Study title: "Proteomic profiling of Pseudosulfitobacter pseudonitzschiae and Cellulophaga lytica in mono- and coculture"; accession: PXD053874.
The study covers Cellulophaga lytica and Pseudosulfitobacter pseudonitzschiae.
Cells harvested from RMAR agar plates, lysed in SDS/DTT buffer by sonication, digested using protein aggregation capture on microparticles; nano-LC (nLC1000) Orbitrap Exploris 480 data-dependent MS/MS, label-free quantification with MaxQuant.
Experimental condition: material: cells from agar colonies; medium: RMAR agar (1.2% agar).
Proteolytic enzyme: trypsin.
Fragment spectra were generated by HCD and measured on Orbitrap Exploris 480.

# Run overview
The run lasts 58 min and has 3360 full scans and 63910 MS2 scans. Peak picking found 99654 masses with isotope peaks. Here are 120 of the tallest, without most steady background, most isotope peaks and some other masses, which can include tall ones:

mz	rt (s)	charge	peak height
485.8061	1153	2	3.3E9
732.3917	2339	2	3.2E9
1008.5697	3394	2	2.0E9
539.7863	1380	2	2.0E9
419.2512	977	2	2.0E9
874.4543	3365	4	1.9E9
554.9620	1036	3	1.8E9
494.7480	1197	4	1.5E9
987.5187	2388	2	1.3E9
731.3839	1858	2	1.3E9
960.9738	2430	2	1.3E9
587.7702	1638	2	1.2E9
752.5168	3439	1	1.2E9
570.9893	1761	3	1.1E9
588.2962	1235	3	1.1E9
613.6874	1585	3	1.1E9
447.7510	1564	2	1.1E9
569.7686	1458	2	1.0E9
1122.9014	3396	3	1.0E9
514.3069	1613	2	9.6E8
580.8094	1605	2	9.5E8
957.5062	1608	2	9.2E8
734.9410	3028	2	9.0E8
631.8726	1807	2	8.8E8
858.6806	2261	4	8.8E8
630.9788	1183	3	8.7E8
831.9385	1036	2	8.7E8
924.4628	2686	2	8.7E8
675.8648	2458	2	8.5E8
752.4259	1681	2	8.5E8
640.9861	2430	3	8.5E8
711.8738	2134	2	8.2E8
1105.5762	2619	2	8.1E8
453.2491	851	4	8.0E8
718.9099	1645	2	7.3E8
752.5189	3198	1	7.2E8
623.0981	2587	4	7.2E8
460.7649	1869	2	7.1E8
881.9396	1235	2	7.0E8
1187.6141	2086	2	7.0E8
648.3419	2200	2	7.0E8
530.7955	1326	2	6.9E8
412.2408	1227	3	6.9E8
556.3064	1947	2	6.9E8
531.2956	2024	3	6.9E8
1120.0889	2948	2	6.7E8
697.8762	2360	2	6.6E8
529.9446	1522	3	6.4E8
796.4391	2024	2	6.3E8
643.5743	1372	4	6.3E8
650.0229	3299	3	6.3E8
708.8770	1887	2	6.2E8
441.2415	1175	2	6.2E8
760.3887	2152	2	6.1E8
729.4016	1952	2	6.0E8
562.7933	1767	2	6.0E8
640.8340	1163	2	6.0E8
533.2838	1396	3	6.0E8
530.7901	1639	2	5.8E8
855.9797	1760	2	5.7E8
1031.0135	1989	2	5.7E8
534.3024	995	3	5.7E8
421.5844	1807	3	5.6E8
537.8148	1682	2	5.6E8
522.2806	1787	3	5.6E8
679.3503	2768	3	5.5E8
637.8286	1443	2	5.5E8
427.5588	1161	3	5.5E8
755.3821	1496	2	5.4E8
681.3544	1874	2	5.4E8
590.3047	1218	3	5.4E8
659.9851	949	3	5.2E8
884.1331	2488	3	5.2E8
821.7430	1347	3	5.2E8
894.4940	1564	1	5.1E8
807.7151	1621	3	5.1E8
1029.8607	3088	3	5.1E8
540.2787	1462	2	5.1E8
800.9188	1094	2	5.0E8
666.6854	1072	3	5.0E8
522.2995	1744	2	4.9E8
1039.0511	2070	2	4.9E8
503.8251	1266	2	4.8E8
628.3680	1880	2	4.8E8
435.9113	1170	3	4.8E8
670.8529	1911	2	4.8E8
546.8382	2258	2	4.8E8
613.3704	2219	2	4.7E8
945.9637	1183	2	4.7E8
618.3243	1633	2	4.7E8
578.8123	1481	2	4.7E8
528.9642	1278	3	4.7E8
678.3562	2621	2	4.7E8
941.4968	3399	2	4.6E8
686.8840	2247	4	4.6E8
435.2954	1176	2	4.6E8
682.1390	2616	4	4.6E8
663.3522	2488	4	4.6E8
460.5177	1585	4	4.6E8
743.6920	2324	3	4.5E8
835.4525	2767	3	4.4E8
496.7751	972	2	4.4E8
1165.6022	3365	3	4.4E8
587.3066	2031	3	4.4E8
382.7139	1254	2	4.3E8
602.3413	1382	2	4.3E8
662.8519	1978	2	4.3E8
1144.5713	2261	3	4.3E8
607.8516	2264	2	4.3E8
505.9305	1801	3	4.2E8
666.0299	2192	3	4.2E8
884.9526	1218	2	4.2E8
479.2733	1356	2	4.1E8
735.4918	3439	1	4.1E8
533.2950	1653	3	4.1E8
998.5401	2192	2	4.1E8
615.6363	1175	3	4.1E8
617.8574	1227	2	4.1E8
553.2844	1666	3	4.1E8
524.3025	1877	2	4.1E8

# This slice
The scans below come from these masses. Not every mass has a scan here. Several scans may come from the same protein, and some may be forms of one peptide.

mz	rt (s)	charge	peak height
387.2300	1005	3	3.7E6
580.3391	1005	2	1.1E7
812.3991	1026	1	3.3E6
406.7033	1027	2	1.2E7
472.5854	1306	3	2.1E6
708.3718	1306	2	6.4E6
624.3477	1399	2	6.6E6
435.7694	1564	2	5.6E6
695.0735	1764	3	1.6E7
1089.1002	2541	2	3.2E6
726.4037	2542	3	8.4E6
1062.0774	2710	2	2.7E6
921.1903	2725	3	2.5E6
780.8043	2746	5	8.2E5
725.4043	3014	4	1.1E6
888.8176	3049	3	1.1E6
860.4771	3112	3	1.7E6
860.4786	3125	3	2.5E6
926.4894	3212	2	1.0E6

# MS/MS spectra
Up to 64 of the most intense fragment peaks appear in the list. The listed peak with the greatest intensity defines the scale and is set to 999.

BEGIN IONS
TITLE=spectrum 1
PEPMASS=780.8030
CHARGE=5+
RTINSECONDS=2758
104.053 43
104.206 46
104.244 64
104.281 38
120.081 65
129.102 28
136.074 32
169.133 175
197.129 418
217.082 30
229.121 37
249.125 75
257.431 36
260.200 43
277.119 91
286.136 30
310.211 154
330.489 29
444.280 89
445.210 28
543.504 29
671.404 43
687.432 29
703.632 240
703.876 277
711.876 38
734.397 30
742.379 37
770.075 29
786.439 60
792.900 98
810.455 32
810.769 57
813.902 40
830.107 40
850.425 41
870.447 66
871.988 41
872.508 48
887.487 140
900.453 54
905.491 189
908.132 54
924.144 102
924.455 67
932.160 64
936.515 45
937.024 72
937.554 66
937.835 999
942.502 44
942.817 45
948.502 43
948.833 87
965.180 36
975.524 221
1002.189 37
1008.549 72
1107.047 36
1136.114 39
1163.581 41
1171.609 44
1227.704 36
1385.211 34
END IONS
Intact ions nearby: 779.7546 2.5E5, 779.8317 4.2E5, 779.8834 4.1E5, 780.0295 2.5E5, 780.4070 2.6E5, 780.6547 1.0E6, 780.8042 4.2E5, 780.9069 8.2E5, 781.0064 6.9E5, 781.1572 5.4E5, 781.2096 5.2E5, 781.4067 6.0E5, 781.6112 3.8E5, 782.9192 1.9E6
Possible peptides: not identified

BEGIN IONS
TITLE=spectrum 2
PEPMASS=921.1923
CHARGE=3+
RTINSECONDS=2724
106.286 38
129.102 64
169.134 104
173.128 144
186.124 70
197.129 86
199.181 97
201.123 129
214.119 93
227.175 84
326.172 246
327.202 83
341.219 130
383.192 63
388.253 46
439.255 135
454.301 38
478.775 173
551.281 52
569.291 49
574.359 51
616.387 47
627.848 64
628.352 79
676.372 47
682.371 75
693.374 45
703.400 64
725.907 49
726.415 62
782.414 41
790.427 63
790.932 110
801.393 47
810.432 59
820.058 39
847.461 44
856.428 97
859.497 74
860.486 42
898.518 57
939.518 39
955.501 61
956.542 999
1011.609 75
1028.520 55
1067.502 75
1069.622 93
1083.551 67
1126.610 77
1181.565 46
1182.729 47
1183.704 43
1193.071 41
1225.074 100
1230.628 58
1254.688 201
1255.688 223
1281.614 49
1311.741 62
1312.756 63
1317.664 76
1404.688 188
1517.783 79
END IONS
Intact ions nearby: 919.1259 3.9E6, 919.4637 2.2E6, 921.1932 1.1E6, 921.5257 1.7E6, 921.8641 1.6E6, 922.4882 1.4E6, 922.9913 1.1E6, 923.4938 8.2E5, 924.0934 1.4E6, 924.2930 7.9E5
Possible peptides:
1. ILNIGKQMIDQPVELLPGVESVLQK [high]
From: Haloacid dehalogenase domain protein hydrolase (Celly_2579, F0RIQ2)
Peak assignments: y9 956.54 | internal PVE 326.17 | b11+i 1255.69 | b11 1254.69 | y9^2 478.78 | internal PVEL 439.26 | b3 341.22 | b14^2+i 790.93 | internal PV-CO 169.13 | a2 199.18 | y10 1069.62 | internal PV 197.13 | b2 227.18 | b11^2+i 628.35 | b10 1126.61 | b9 1011.61 | y8 859.50 | internal GK 186.12 | b11^2 627.85 | y1-H2O 129.10 | y6 703.40 | b14^2 790.43 | internal PGVE 383.19 | b13^2+i 726.42 | y12 1311.74 | b8 898.52 | y5 574.36 | b13^2 725.91 | internal PGVESV 569.29 | b12^2 676.37 | y11 1182.73 | y3 388.25 | y9-NH3 939.52 | b4 454.30

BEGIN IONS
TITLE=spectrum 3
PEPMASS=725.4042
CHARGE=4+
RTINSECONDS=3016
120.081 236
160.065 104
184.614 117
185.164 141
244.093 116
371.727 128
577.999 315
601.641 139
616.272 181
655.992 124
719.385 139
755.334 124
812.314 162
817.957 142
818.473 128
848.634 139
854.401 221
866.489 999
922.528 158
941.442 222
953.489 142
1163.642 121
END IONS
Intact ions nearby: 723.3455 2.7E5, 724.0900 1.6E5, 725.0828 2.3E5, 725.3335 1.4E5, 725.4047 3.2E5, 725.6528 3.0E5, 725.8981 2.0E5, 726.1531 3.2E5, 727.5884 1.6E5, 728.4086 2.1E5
Possible peptides:
1. QMIDQPVELLPGVESVLQKLQSKYR [low]
From: Haloacid dehalogenase domain protein hydrolase (Celly_2579, F0RIQ2), if the peptide is right
Peak assignments: y15^2 866.49 | y15^3 578.00 | b8 941.44 | b5 616.27 | y14^2 817.96 | internal DQ 244.09

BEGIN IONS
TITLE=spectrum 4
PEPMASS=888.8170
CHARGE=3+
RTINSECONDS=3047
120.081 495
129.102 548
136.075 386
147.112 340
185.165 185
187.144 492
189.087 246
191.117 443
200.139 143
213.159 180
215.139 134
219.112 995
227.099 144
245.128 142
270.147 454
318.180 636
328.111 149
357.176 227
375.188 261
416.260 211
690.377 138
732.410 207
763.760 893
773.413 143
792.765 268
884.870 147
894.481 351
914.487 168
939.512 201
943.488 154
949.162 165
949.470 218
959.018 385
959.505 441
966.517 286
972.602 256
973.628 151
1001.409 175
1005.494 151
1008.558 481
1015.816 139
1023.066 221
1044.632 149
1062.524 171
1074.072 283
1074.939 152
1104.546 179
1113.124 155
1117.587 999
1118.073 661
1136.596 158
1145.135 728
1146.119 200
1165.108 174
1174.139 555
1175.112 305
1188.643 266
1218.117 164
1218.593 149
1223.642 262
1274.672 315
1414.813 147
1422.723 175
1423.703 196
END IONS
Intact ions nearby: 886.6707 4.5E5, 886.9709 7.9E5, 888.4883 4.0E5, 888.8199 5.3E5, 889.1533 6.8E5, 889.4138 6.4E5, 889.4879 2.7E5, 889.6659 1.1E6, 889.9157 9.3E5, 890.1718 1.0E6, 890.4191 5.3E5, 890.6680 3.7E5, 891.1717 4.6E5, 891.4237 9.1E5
Possible peptides:
1. AFVLSMVESALELSNNKVSNTVIAK [fairly high]
From: Haloacid dehalogenase domain protein hydrolase (Celly_2579, F0RIQ2)
Peak assignments: y21^2 1117.59 | b2 219.11 | b21^2 1118.07 | b3 318.18 | y22^2 1174.14 | y1-H2O 129.10 | immonium F 120.08 | y19^2 1008.56 | a2 191.12 | y18^2 959.02 | y17^2 894.48 | y1 147.11 | y20^2 1074.07 | y23^2 1223.64 | y22-H2O^2 1165.11 | y2-H2O 200.14

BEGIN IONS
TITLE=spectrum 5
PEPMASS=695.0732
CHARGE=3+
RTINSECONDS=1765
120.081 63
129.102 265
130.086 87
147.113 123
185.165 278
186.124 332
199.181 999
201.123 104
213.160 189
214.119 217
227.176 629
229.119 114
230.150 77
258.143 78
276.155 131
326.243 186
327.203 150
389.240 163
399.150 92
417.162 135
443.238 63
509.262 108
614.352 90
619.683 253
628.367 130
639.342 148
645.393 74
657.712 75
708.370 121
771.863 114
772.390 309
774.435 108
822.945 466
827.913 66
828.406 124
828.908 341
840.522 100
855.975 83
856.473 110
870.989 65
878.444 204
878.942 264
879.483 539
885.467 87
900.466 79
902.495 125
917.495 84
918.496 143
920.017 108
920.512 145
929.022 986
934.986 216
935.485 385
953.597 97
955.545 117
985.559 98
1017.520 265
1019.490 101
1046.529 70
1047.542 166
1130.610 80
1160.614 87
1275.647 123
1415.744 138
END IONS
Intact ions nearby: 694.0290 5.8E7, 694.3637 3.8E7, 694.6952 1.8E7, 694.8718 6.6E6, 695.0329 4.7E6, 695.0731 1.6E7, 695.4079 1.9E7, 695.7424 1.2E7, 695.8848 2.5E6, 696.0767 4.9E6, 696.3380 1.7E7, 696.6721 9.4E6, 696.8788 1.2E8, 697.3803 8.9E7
Possible peptides:
1. LIVLTKGDLLDQEQKLEK [high]
From: Haloacid dehalogenase domain protein hydrolase (Celly_2579, F0RIQ2)
Peak assignments: a2 199.18 | y16^2 929.02 | b2 227.18 | y15^2 879.48 | y14^2 822.95 | internal KG 186.12 | internal IV-CO 185.17 | y1-H2O 129.10 | y8 1017.52 | y16^3 619.68 | internal IV 213.16 | b3 326.24 | y3 389.24 | y16-NH3^2 920.51 | y12 1415.74 | y2 276.16 | y5-NH3 628.37 | y7 902.50 | y1 147.11 | y12^2 708.37 | internal DL 229.12 | y16-H2O^2 920.02 | y6 774.44 | y8^2 509.26 | internal DL-CO 201.12 | b8 840.52 | y17^2 985.56 | b9 953.60 | y7-NH3 885.47 | y1-NH3 130.09 | y9 1130.61 | y2-H2O 258.14 | internal TK 230.15 | y5 645.39 | y7-NH3^2 443.24

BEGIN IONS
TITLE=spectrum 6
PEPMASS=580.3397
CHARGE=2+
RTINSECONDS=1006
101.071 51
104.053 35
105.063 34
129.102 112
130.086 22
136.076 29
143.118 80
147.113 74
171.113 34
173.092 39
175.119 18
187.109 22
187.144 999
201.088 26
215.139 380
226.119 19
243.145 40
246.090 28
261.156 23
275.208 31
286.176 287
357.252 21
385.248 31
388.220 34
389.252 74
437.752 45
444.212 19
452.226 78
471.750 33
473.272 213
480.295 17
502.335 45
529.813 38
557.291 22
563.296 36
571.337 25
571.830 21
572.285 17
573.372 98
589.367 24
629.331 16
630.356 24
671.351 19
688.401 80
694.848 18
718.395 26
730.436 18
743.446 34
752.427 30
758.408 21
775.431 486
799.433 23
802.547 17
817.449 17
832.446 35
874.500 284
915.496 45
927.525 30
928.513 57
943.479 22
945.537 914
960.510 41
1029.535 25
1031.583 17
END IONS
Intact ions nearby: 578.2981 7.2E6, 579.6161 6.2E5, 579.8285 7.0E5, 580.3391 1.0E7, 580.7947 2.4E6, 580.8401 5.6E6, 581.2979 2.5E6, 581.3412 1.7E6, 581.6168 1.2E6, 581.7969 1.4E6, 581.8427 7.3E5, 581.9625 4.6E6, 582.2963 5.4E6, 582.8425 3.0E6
Possible peptides:
1. TIAVSDALNKK [high]
From: ABC-type metal ion transporter, periplasmic subunit (Celly_1687, F0RAV5)
Peak assignments: a2 187.14 | y9 945.54 | y7 775.43 | b2 215.14 | b3 286.18 | y8 874.50 | y9^2 473.27 | y1-H2O 129.10 | y5 573.37 | y6 688.40 | internal AV-CO 143.12 | y1 147.11 | y3 389.25 | y9-NH3 928.51 | y8^2 437.75 | y4 502.34 | internal NK 243.15 | y10^2 529.81 | internal AV 171.11 | y7^2 388.22 | y2 275.21 | b4 385.25 | y9-H2O 927.53 | precursor-H2O^2 571.34 | y1-NH3 130.09 | internal VS 187.11 | a4 357.25 | precursor-NH3^2 571.83 | y7-NH3 758.41

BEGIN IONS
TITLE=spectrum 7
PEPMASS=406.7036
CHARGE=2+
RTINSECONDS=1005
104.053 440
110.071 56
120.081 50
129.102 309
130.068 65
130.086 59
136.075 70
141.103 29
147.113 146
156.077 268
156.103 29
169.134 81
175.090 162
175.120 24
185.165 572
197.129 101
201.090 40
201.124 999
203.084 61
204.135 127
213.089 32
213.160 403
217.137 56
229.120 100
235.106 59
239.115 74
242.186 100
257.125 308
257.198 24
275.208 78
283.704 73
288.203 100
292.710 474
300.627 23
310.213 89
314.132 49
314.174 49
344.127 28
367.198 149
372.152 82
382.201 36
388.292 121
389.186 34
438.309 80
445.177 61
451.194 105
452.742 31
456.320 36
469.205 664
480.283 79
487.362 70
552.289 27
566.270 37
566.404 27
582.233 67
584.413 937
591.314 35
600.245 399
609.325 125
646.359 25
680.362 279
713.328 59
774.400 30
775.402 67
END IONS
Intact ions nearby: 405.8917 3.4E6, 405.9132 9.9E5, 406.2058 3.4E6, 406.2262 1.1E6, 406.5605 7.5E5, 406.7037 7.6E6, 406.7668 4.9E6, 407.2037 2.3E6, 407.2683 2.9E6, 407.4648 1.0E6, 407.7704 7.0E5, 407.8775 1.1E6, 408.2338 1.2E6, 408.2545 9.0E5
Possible peptides:
1. VLMPDTH [high]
From: Beta-Ig-H3/fasciclin (Celly_0457, F0R9H0)
Peak assignments: y4 469.21 | a2 185.17 | immonium M 104.05 | b2 213.16 | y5 600.25 | y2 257.13 | y1 156.08 | y4-H2O 451.19 | y3 372.15 | y2-H2O 239.12 | y5-H2O 582.23 | internal MPDT 445.18 | y4^2 235.11 | y6 713.33 | immonium H 110.07 | internal PDT 314.13 | internal MPD 344.13 | y5^2 300.63

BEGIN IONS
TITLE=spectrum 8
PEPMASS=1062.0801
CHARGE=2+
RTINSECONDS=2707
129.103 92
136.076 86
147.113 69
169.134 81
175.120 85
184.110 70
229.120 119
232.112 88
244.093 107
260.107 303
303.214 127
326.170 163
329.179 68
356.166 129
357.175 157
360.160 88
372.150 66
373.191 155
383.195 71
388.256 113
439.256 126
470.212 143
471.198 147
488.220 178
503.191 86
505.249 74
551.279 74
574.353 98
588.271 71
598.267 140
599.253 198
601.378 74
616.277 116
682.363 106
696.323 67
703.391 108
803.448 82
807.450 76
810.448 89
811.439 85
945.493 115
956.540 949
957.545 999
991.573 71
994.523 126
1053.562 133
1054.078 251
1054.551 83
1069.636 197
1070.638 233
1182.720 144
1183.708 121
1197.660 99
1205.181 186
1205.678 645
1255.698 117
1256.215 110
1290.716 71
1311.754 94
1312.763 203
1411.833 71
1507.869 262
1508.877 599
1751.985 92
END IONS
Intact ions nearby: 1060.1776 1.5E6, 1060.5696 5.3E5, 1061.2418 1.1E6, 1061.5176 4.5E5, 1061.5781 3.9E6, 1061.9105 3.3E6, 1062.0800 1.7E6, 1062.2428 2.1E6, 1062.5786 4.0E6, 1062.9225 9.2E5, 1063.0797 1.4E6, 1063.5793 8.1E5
Relative to scan 2, the neutral mass is about 638.41 Da lighter. Recurring here: scan 2's y3, y5, y6, y9, y10, y11 and y12. Moved by the same mass: scan 2's b8 to 260.11 (b2 here), b9 to 373.19 (b3 here), b11 to 616.28 (b5 here).
Possible peptides:
1. QMIDQPVELLPGVESVLQK [high]
From: Haloacid dehalogenase domain protein hydrolase (Celly_2579, F0RIQ2)
Peak assignments: y9+i 957.55 | y9 956.54 | b2 260.11 | y14 1507.87 | y10+i 1070.64 | b5-NH3 599.25 | y10 1069.64 | b4 488.22 | internal PVE 326.17 | internal IDQ 357.18 | b3 373.19 | b4-NH3 471.20 | y11 1182.72 | b4-H2O 470.21 | b5-H2O 598.27 | precursor-NH3^2 1053.56 | b3-NH3 356.17 | internal PVEL 439.26 | b5 616.28 | y3 388.26 | y6 703.39 | y5 574.35 | y12 1311.75 | y1-H2O 129.10 | a2 232.11 | internal MID 360.16 | internal PGVE 383.20 | y1 147.11

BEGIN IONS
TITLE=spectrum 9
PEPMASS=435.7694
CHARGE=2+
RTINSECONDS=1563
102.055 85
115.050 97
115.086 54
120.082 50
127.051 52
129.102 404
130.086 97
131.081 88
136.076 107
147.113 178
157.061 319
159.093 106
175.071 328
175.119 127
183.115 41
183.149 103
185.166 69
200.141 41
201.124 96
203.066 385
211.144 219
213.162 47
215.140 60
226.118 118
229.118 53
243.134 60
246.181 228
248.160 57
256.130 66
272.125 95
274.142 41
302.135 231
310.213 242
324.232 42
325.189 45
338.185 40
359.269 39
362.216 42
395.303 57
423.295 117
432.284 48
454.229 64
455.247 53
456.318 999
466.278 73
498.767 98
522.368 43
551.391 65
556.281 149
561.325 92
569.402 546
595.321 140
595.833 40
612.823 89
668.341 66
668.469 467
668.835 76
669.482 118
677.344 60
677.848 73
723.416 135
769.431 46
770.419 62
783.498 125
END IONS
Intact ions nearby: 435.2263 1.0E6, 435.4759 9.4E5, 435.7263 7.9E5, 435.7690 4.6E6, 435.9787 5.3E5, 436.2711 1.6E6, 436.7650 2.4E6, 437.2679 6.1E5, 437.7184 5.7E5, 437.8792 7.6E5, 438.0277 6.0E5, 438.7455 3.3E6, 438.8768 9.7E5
Possible peptides:
1. SDVLPIVK [high]
From: Haloacid dehalogenase domain protein hydrolase (Celly_2579, F0RIQ2)
Peak assignments: y4 456.32 | y5 569.40 | y6 668.47 | y1-H2O 129.10 | b2 203.07 | a2 175.07 | internal VLP 310.21 | b3 302.14 | y2 246.18 | internal LP 211.14 | y1 147.11 | y7 783.50 | internal VLPI 423.30 | internal LP-CO 183.15 | y1-NH3 130.09 | internal VL-CO 185.17 | internal VL 213.16 | a3 274.14 | y3 359.27
Further peaks fit a co-eluting peptide: VGDLELDSWKEKYR, 4+, precursor 435.23. Ions: y1 175.12 | b3 272.13 | y2 338.19 | y3 466.28 | y4 595.32 | y5 723.42

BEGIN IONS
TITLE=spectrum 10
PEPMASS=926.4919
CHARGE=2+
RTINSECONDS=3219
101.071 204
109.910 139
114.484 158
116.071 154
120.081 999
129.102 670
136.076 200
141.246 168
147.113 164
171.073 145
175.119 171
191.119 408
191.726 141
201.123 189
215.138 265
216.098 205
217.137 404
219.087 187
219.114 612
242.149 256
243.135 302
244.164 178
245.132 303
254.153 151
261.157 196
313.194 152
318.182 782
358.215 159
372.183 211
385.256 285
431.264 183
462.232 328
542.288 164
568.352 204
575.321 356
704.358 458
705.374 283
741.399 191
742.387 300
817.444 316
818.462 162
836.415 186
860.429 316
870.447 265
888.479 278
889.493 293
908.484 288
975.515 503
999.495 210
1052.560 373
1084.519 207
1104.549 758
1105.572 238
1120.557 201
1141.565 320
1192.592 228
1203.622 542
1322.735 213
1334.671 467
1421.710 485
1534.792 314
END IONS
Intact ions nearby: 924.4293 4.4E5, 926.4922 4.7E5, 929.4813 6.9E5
Compared with scan 4, this peptide measures about 812.46 Da lighter. Recurring here: scan 4's b2, b3 and y1.
Possible peptides:
1. AFVLSMVESALELSNNK [fairly high]
From: Haloacid dehalogenase domain protein hydrolase (Celly_2579, F0RIQ2)
Peak assignments: immonium F 120.08 | b3 318.18 | y10 1104.55 | y1-H2O 129.10 | b2 219.11 | y11 1203.62 | y9 975.52 | y13 1421.71 | y12 1334.67 | y6 704.36 | a2 191.12 | y5 575.32 | y4 462.23 | y7 817.44 | y14 1534.79 | internal LE 243.14 | y8 888.48 | internal LE-CO 215.14 | y2 261.16 | internal LS 201.12 | b4 431.26 | y1 147.11

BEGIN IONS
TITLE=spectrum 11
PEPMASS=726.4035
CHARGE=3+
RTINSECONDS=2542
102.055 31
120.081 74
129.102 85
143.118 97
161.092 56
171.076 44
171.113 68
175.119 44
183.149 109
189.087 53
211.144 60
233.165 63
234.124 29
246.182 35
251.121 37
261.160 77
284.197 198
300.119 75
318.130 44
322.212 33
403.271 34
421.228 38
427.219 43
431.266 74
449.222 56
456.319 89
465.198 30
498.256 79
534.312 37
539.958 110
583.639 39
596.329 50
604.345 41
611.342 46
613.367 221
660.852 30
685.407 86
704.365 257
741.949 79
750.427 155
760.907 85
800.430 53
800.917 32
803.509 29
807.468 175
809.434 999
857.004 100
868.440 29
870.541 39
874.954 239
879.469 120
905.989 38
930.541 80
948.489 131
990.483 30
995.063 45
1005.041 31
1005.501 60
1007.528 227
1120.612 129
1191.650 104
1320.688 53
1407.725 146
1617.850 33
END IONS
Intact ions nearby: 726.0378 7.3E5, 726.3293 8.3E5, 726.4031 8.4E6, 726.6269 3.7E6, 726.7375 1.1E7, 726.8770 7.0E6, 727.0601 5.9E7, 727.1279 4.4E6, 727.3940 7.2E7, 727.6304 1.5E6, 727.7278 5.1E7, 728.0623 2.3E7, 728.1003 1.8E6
Possible peptides:
1. TSEFVMLGNSLKSDVLPIVK [fairly high]
From: Haloacid dehalogenase domain protein hydrolase (Celly_2579, F0RIQ2)
Peak assignments: b19-NH3^2 1007.53 | y15^2 807.47 | y16^2 857.00 | y4 456.32 | y13^2 685.41 | y1-H2O 129.10 | y17^2 930.54 | y14^2 741.95 | b3-H2O 300.12 | immonium F 120.08 | a2 161.09 | b2 189.09 | y18^2 995.06 | b3 318.13 | b2-H2O 171.08 | y2 246.18 | immonium E 102.06 | b4 465.20

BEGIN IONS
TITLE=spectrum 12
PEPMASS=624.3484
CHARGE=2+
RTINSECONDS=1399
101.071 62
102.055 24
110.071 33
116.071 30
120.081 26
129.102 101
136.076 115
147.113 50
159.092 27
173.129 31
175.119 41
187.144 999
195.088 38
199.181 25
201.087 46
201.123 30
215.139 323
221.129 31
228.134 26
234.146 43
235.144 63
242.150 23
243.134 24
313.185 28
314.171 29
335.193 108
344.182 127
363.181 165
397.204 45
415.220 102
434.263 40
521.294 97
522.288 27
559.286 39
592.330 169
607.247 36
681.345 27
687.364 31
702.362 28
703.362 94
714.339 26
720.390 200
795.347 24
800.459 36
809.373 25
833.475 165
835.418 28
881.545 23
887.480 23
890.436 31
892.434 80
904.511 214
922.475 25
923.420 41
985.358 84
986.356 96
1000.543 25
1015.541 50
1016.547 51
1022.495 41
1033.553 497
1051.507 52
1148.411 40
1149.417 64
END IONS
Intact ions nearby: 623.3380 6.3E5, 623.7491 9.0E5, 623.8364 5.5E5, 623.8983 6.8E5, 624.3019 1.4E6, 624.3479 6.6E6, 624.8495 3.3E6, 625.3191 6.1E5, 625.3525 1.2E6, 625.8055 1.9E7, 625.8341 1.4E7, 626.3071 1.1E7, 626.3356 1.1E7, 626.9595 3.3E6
Possible peptides:
1. TIEALQASVTSK [high]
From: ABC-type metal ion transporter, periplasmic subunit (Celly_1687, F0RAV5)
Peak assignments: a2 187.14 | y10 1033.55 | b2 215.14 | y9 904.51 | y7 720.39 | y6 592.33 | y8 833.48 | b3 344.18 | y3 335.19 | b4 415.22 | y1-H2O 129.10 | y5 521.29 | y7-NH3 703.36 | immonium Q 101.07 | y10-H2O+i 1016.55 | y1 147.11 | y10-H2O 1015.54 | internal EA 201.09 | y2 234.15 | y4 434.26 | internal VT-CO 173.13 | internal VT 201.12 | internal IEA 314.17 | internal ALQ 313.19 | internal IE 243.13 | immonium E 102.06 | internal LQ 242.15 | y9-NH3 887.48

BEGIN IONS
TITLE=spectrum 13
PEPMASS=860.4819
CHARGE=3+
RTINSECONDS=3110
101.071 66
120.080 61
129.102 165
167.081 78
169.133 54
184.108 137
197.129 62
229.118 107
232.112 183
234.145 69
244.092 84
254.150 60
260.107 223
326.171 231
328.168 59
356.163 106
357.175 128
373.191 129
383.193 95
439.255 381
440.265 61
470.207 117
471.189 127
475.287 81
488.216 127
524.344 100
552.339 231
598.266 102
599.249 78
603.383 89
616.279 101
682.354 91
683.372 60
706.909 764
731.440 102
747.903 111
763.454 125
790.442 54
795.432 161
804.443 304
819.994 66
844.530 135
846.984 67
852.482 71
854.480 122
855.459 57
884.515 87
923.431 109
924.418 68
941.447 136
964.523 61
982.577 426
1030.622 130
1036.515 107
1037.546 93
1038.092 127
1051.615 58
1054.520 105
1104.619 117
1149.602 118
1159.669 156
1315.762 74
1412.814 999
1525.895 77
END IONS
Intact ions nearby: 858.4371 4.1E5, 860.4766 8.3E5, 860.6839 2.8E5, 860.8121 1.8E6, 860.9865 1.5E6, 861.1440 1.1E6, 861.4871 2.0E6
Against scan 8, the neutral mass is about 456.28 Da heavier. The peaks in common include that scan's b2, b3, b4 and b5. Moved by the same mass: that scan's y1 to 603.38 (y5 here), y3 to 844.53 (y7 here), y5 to 1030.62 (y9 here), y6 to 1159.67 (y10 here), y9 to 1412.81 (y13 here).
Possible peptides:
1. QMIDQPVELLPGVESVLQKLQSK [high]
From: Haloacid dehalogenase domain protein hydrolase (Celly_2579, F0RIQ2)
Peak assignments: y13 1412.81 | y13^2 706.91 | y18^2 982.58 | internal PVEL 439.26 | internal PVE 326.17 | internal PVELL 552.34 | b2 260.11 | a2 232.11 | y1-H2O 129.10 | y10 1159.67 | b8 941.45 | y7 844.53 | y9 1030.62 | b3 373.19 | internal IDQ 357.18 | b4-NH3 471.19 | b4 488.22 | y19-NH3^2 1038.09 | y14^2 763.45 | precursor-H2O^3 854.48 | b10-H2O 1149.60 | b4-H2O 470.21 | b8-H2O 923.43 | internal ID 229.12 | b9-H2O 1036.52 | b3-NH3 356.16 | b9 1054.52 | b5-H2O 598.27 | y6 731.44 | b5 616.28 | internal PGVE 383.19 | y5 603.38 | y16^2 884.52 | internal DQ 244.09 | y4 475.29 | b5-NH3 599.25 | y14 1525.90 | y12 1315.76 | y2 234.15 | b8-NH3 924.42 | y15^2 819.99 | a1 101.07 | internal PV 197.13 | internal PGV 254.15 | internal PV-CO 169.13

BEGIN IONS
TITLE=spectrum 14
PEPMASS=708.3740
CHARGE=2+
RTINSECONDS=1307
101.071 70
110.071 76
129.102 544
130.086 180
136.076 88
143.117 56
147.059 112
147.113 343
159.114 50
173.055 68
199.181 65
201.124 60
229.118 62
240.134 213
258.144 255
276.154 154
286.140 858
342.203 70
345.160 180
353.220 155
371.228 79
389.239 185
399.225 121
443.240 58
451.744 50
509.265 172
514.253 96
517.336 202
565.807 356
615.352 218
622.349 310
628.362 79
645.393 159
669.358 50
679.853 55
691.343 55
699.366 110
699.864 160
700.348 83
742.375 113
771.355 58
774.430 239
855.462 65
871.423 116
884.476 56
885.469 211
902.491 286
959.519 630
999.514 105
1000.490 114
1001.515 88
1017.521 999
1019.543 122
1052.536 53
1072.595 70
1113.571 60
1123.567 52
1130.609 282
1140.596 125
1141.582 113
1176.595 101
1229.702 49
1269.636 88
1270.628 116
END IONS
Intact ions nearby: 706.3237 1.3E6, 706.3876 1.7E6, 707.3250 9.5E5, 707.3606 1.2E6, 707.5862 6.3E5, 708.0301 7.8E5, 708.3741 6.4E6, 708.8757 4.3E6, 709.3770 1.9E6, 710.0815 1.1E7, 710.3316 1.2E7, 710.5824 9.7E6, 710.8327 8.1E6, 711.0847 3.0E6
Against scan 5, this peptide measures about 667.46 Da lighter. The peaks in common include that scan's y2, y3, y5, y6, y7, y8, y8^2 and y9. Moved by the same mass: scan 5's b8 to 173.06 (b2 here), b9 to 286.14 (b3 here).
Possible peptides:
1. GDLLDQEQKLEK [high]
From: Haloacid dehalogenase domain protein hydrolase (Celly_2579, F0RIQ2)
Peak assignments: y8 1017.52 | b3 286.14 | y1-H2O 129.10 | y9^2 565.81 | y1 147.11 | y10^2 622.35 | y7 902.49 | y9 1130.61 | a3 258.14 | y6 774.43 | y7-NH3 885.47 | y4 517.34 | y3 389.24 | y1-NH3 130.09 | y8^2 509.27 | precursor-NH3^2 699.86 | y5 645.39 | y2 276.15 | b10 1140.60 | b4 399.23 | b11+i 1270.63 | y8-NH3 1000.49 | precursor-H2O^2 699.37 | y8-H2O 999.51 | b5 514.25 | b11 1269.64 | y3-H2O 371.23 | y5-NH3 628.36 | immonium Q 101.07 | internal DLL 342.20 | b2 173.06 | internal DL 229.12 | internal DL-CO 201.12 | y9-NH3 1113.57 | b7 771.36 | y7-NH3^2 443.24 | y7-H2O 884.48 | y11^2 679.85 | b10-NH3 1123.57 | y7^2 451.74

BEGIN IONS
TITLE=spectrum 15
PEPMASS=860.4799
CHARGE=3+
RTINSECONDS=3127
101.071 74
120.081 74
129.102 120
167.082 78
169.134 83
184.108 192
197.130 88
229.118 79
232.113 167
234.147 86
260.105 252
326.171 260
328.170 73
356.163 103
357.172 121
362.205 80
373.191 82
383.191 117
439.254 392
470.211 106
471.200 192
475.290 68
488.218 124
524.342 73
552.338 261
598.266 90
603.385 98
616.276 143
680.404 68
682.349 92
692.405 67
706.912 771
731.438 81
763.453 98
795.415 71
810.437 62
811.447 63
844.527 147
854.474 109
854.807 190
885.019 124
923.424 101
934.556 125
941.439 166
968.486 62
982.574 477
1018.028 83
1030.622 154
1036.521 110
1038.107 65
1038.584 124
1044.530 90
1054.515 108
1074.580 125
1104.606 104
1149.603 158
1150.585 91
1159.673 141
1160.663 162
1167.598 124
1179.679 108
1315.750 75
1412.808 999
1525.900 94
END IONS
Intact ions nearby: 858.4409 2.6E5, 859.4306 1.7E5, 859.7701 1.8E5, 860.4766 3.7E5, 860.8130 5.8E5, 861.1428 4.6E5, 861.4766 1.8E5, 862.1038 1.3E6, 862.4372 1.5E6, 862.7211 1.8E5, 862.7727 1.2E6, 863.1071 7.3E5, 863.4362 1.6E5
The same precursor as scan 13 and at about the same time. Shared peaks include scan 13's y9, y10, y12, y13, y13^2, y14, y14^2 and y18^2.
Possible peptides:
1. QMIDQPVELLPGVESVLQKLQSK [high]
From: Haloacid dehalogenase domain protein hydrolase (Celly_2579, F0RIQ2)
Peak assignments: y13 1412.81 | y13^2 706.91 | y18^2 982.57 | internal PVEL 439.25 | internal PVELL 552.34 | internal PVE 326.17 | b2 260.11 | b4-NH3 471.20 | precursor-NH3^3 854.81 | a2 232.11 | b8 941.44 | y21^2 1160.66 | b10-H2O 1149.60 | y9 1030.62 | y7 844.53 | b5 616.28 | y10 1159.67 | b4 488.22 | b10 1167.60 | y1-H2O 129.10 | internal PGVE 383.19 | b9-H2O 1036.52 | precursor-H2O^3 854.47 | b9 1054.52 | b4-H2O 470.21 | b3-NH3 356.16 | b8-H2O 923.42 | y5 603.39 | y14^2 763.45 | y14 1525.90 | b10-NH3 1150.59 | b5-H2O 598.27 | internal PV 197.13 | y2 234.15 | internal PV-CO 169.13 | b3 373.19 | y6 731.44 | y3 362.21 | internal ID 229.12 | y12 1315.75 | a1 101.07 | y4 475.29 | y19-NH3^2 1038.11

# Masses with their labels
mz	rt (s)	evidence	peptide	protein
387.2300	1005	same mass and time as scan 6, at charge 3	TIAVSDALNKK	ABC-type metal ion transporter, periplasmic subunit (F0RAV5)
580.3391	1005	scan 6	TIAVSDALNKK	ABC-type metal ion transporter, periplasmic subunit (F0RAV5)
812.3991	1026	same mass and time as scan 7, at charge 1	VLMPDTH	Beta-Ig-H3/fasciclin (F0R9H0)
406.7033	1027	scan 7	VLMPDTH	Beta-Ig-H3/fasciclin (F0R9H0)
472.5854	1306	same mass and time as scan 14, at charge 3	GDLLDQEQKLEK	Haloacid dehalogenase domain protein hydrolase (F0RIQ2)
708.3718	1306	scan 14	GDLLDQEQKLEK	Haloacid dehalogenase domain protein hydrolase (F0RIQ2)
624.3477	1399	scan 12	TIEALQASVTSK	ABC-type metal ion transporter, periplasmic subunit (F0RAV5)
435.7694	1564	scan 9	SDVLPIVK	Haloacid dehalogenase domain protein hydrolase (F0RIQ2)
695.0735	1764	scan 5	LIVLTKGDLLDQEQKLEK	Haloacid dehalogenase domain protein hydrolase (F0RIQ2)
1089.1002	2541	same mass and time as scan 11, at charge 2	TSEFVMLGNSLKSDVLPIVK	Haloacid dehalogenase domain protein hydrolase (F0RIQ2)
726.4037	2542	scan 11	TSEFVMLGNSLKSDVLPIVK	Haloacid dehalogenase domain protein hydrolase (F0RIQ2)
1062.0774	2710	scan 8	QMIDQPVELLPGVESVLQK	Haloacid dehalogenase domain protein hydrolase (F0RIQ2)
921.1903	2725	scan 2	ILNIGKQMIDQPVELLPGVESVLQK	Haloacid dehalogenase domain protein hydrolase (F0RIQ2)
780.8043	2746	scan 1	not assigned	-
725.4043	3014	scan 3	QMIDQPVELLPGVESVLQKLQSKYR (uncertain)	Haloacid dehalogenase domain protein hydrolase (F0RIQ2), if the peptide is right
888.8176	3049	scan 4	AFVLSMVESALELSNNKVSNTVIAK	Haloacid dehalogenase domain protein hydrolase (F0RIQ2)
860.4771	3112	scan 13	QMIDQPVELLPGVESVLQKLQSK	Haloacid dehalogenase domain protein hydrolase (F0RIQ2)
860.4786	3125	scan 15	QMIDQPVELLPGVESVLQKLQSK	Haloacid dehalogenase domain protein hydrolase (F0RIQ2)
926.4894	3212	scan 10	AFVLSMVESALELSNNK	Haloacid dehalogenase domain protein hydrolase (F0RIQ2)

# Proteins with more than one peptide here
- Scans 2, 4, 5, 8, 9, 10, 11, 13, 14 and 15: 9 peptides of Haloacid dehalogenase domain protein hydrolase (Celly_2579, F0RIQ2). These scans cover residues 67-120, 123-140 and 172-191 of its 234 residues. Scan 3 may belong here too.
- Scans 6 and 12: 2 peptides of ABC-type metal ion transporter, periplasmic subunit (Celly_1687, F0RAV5). These scans cover residues 108-118 and 255-266 of its 307 residues.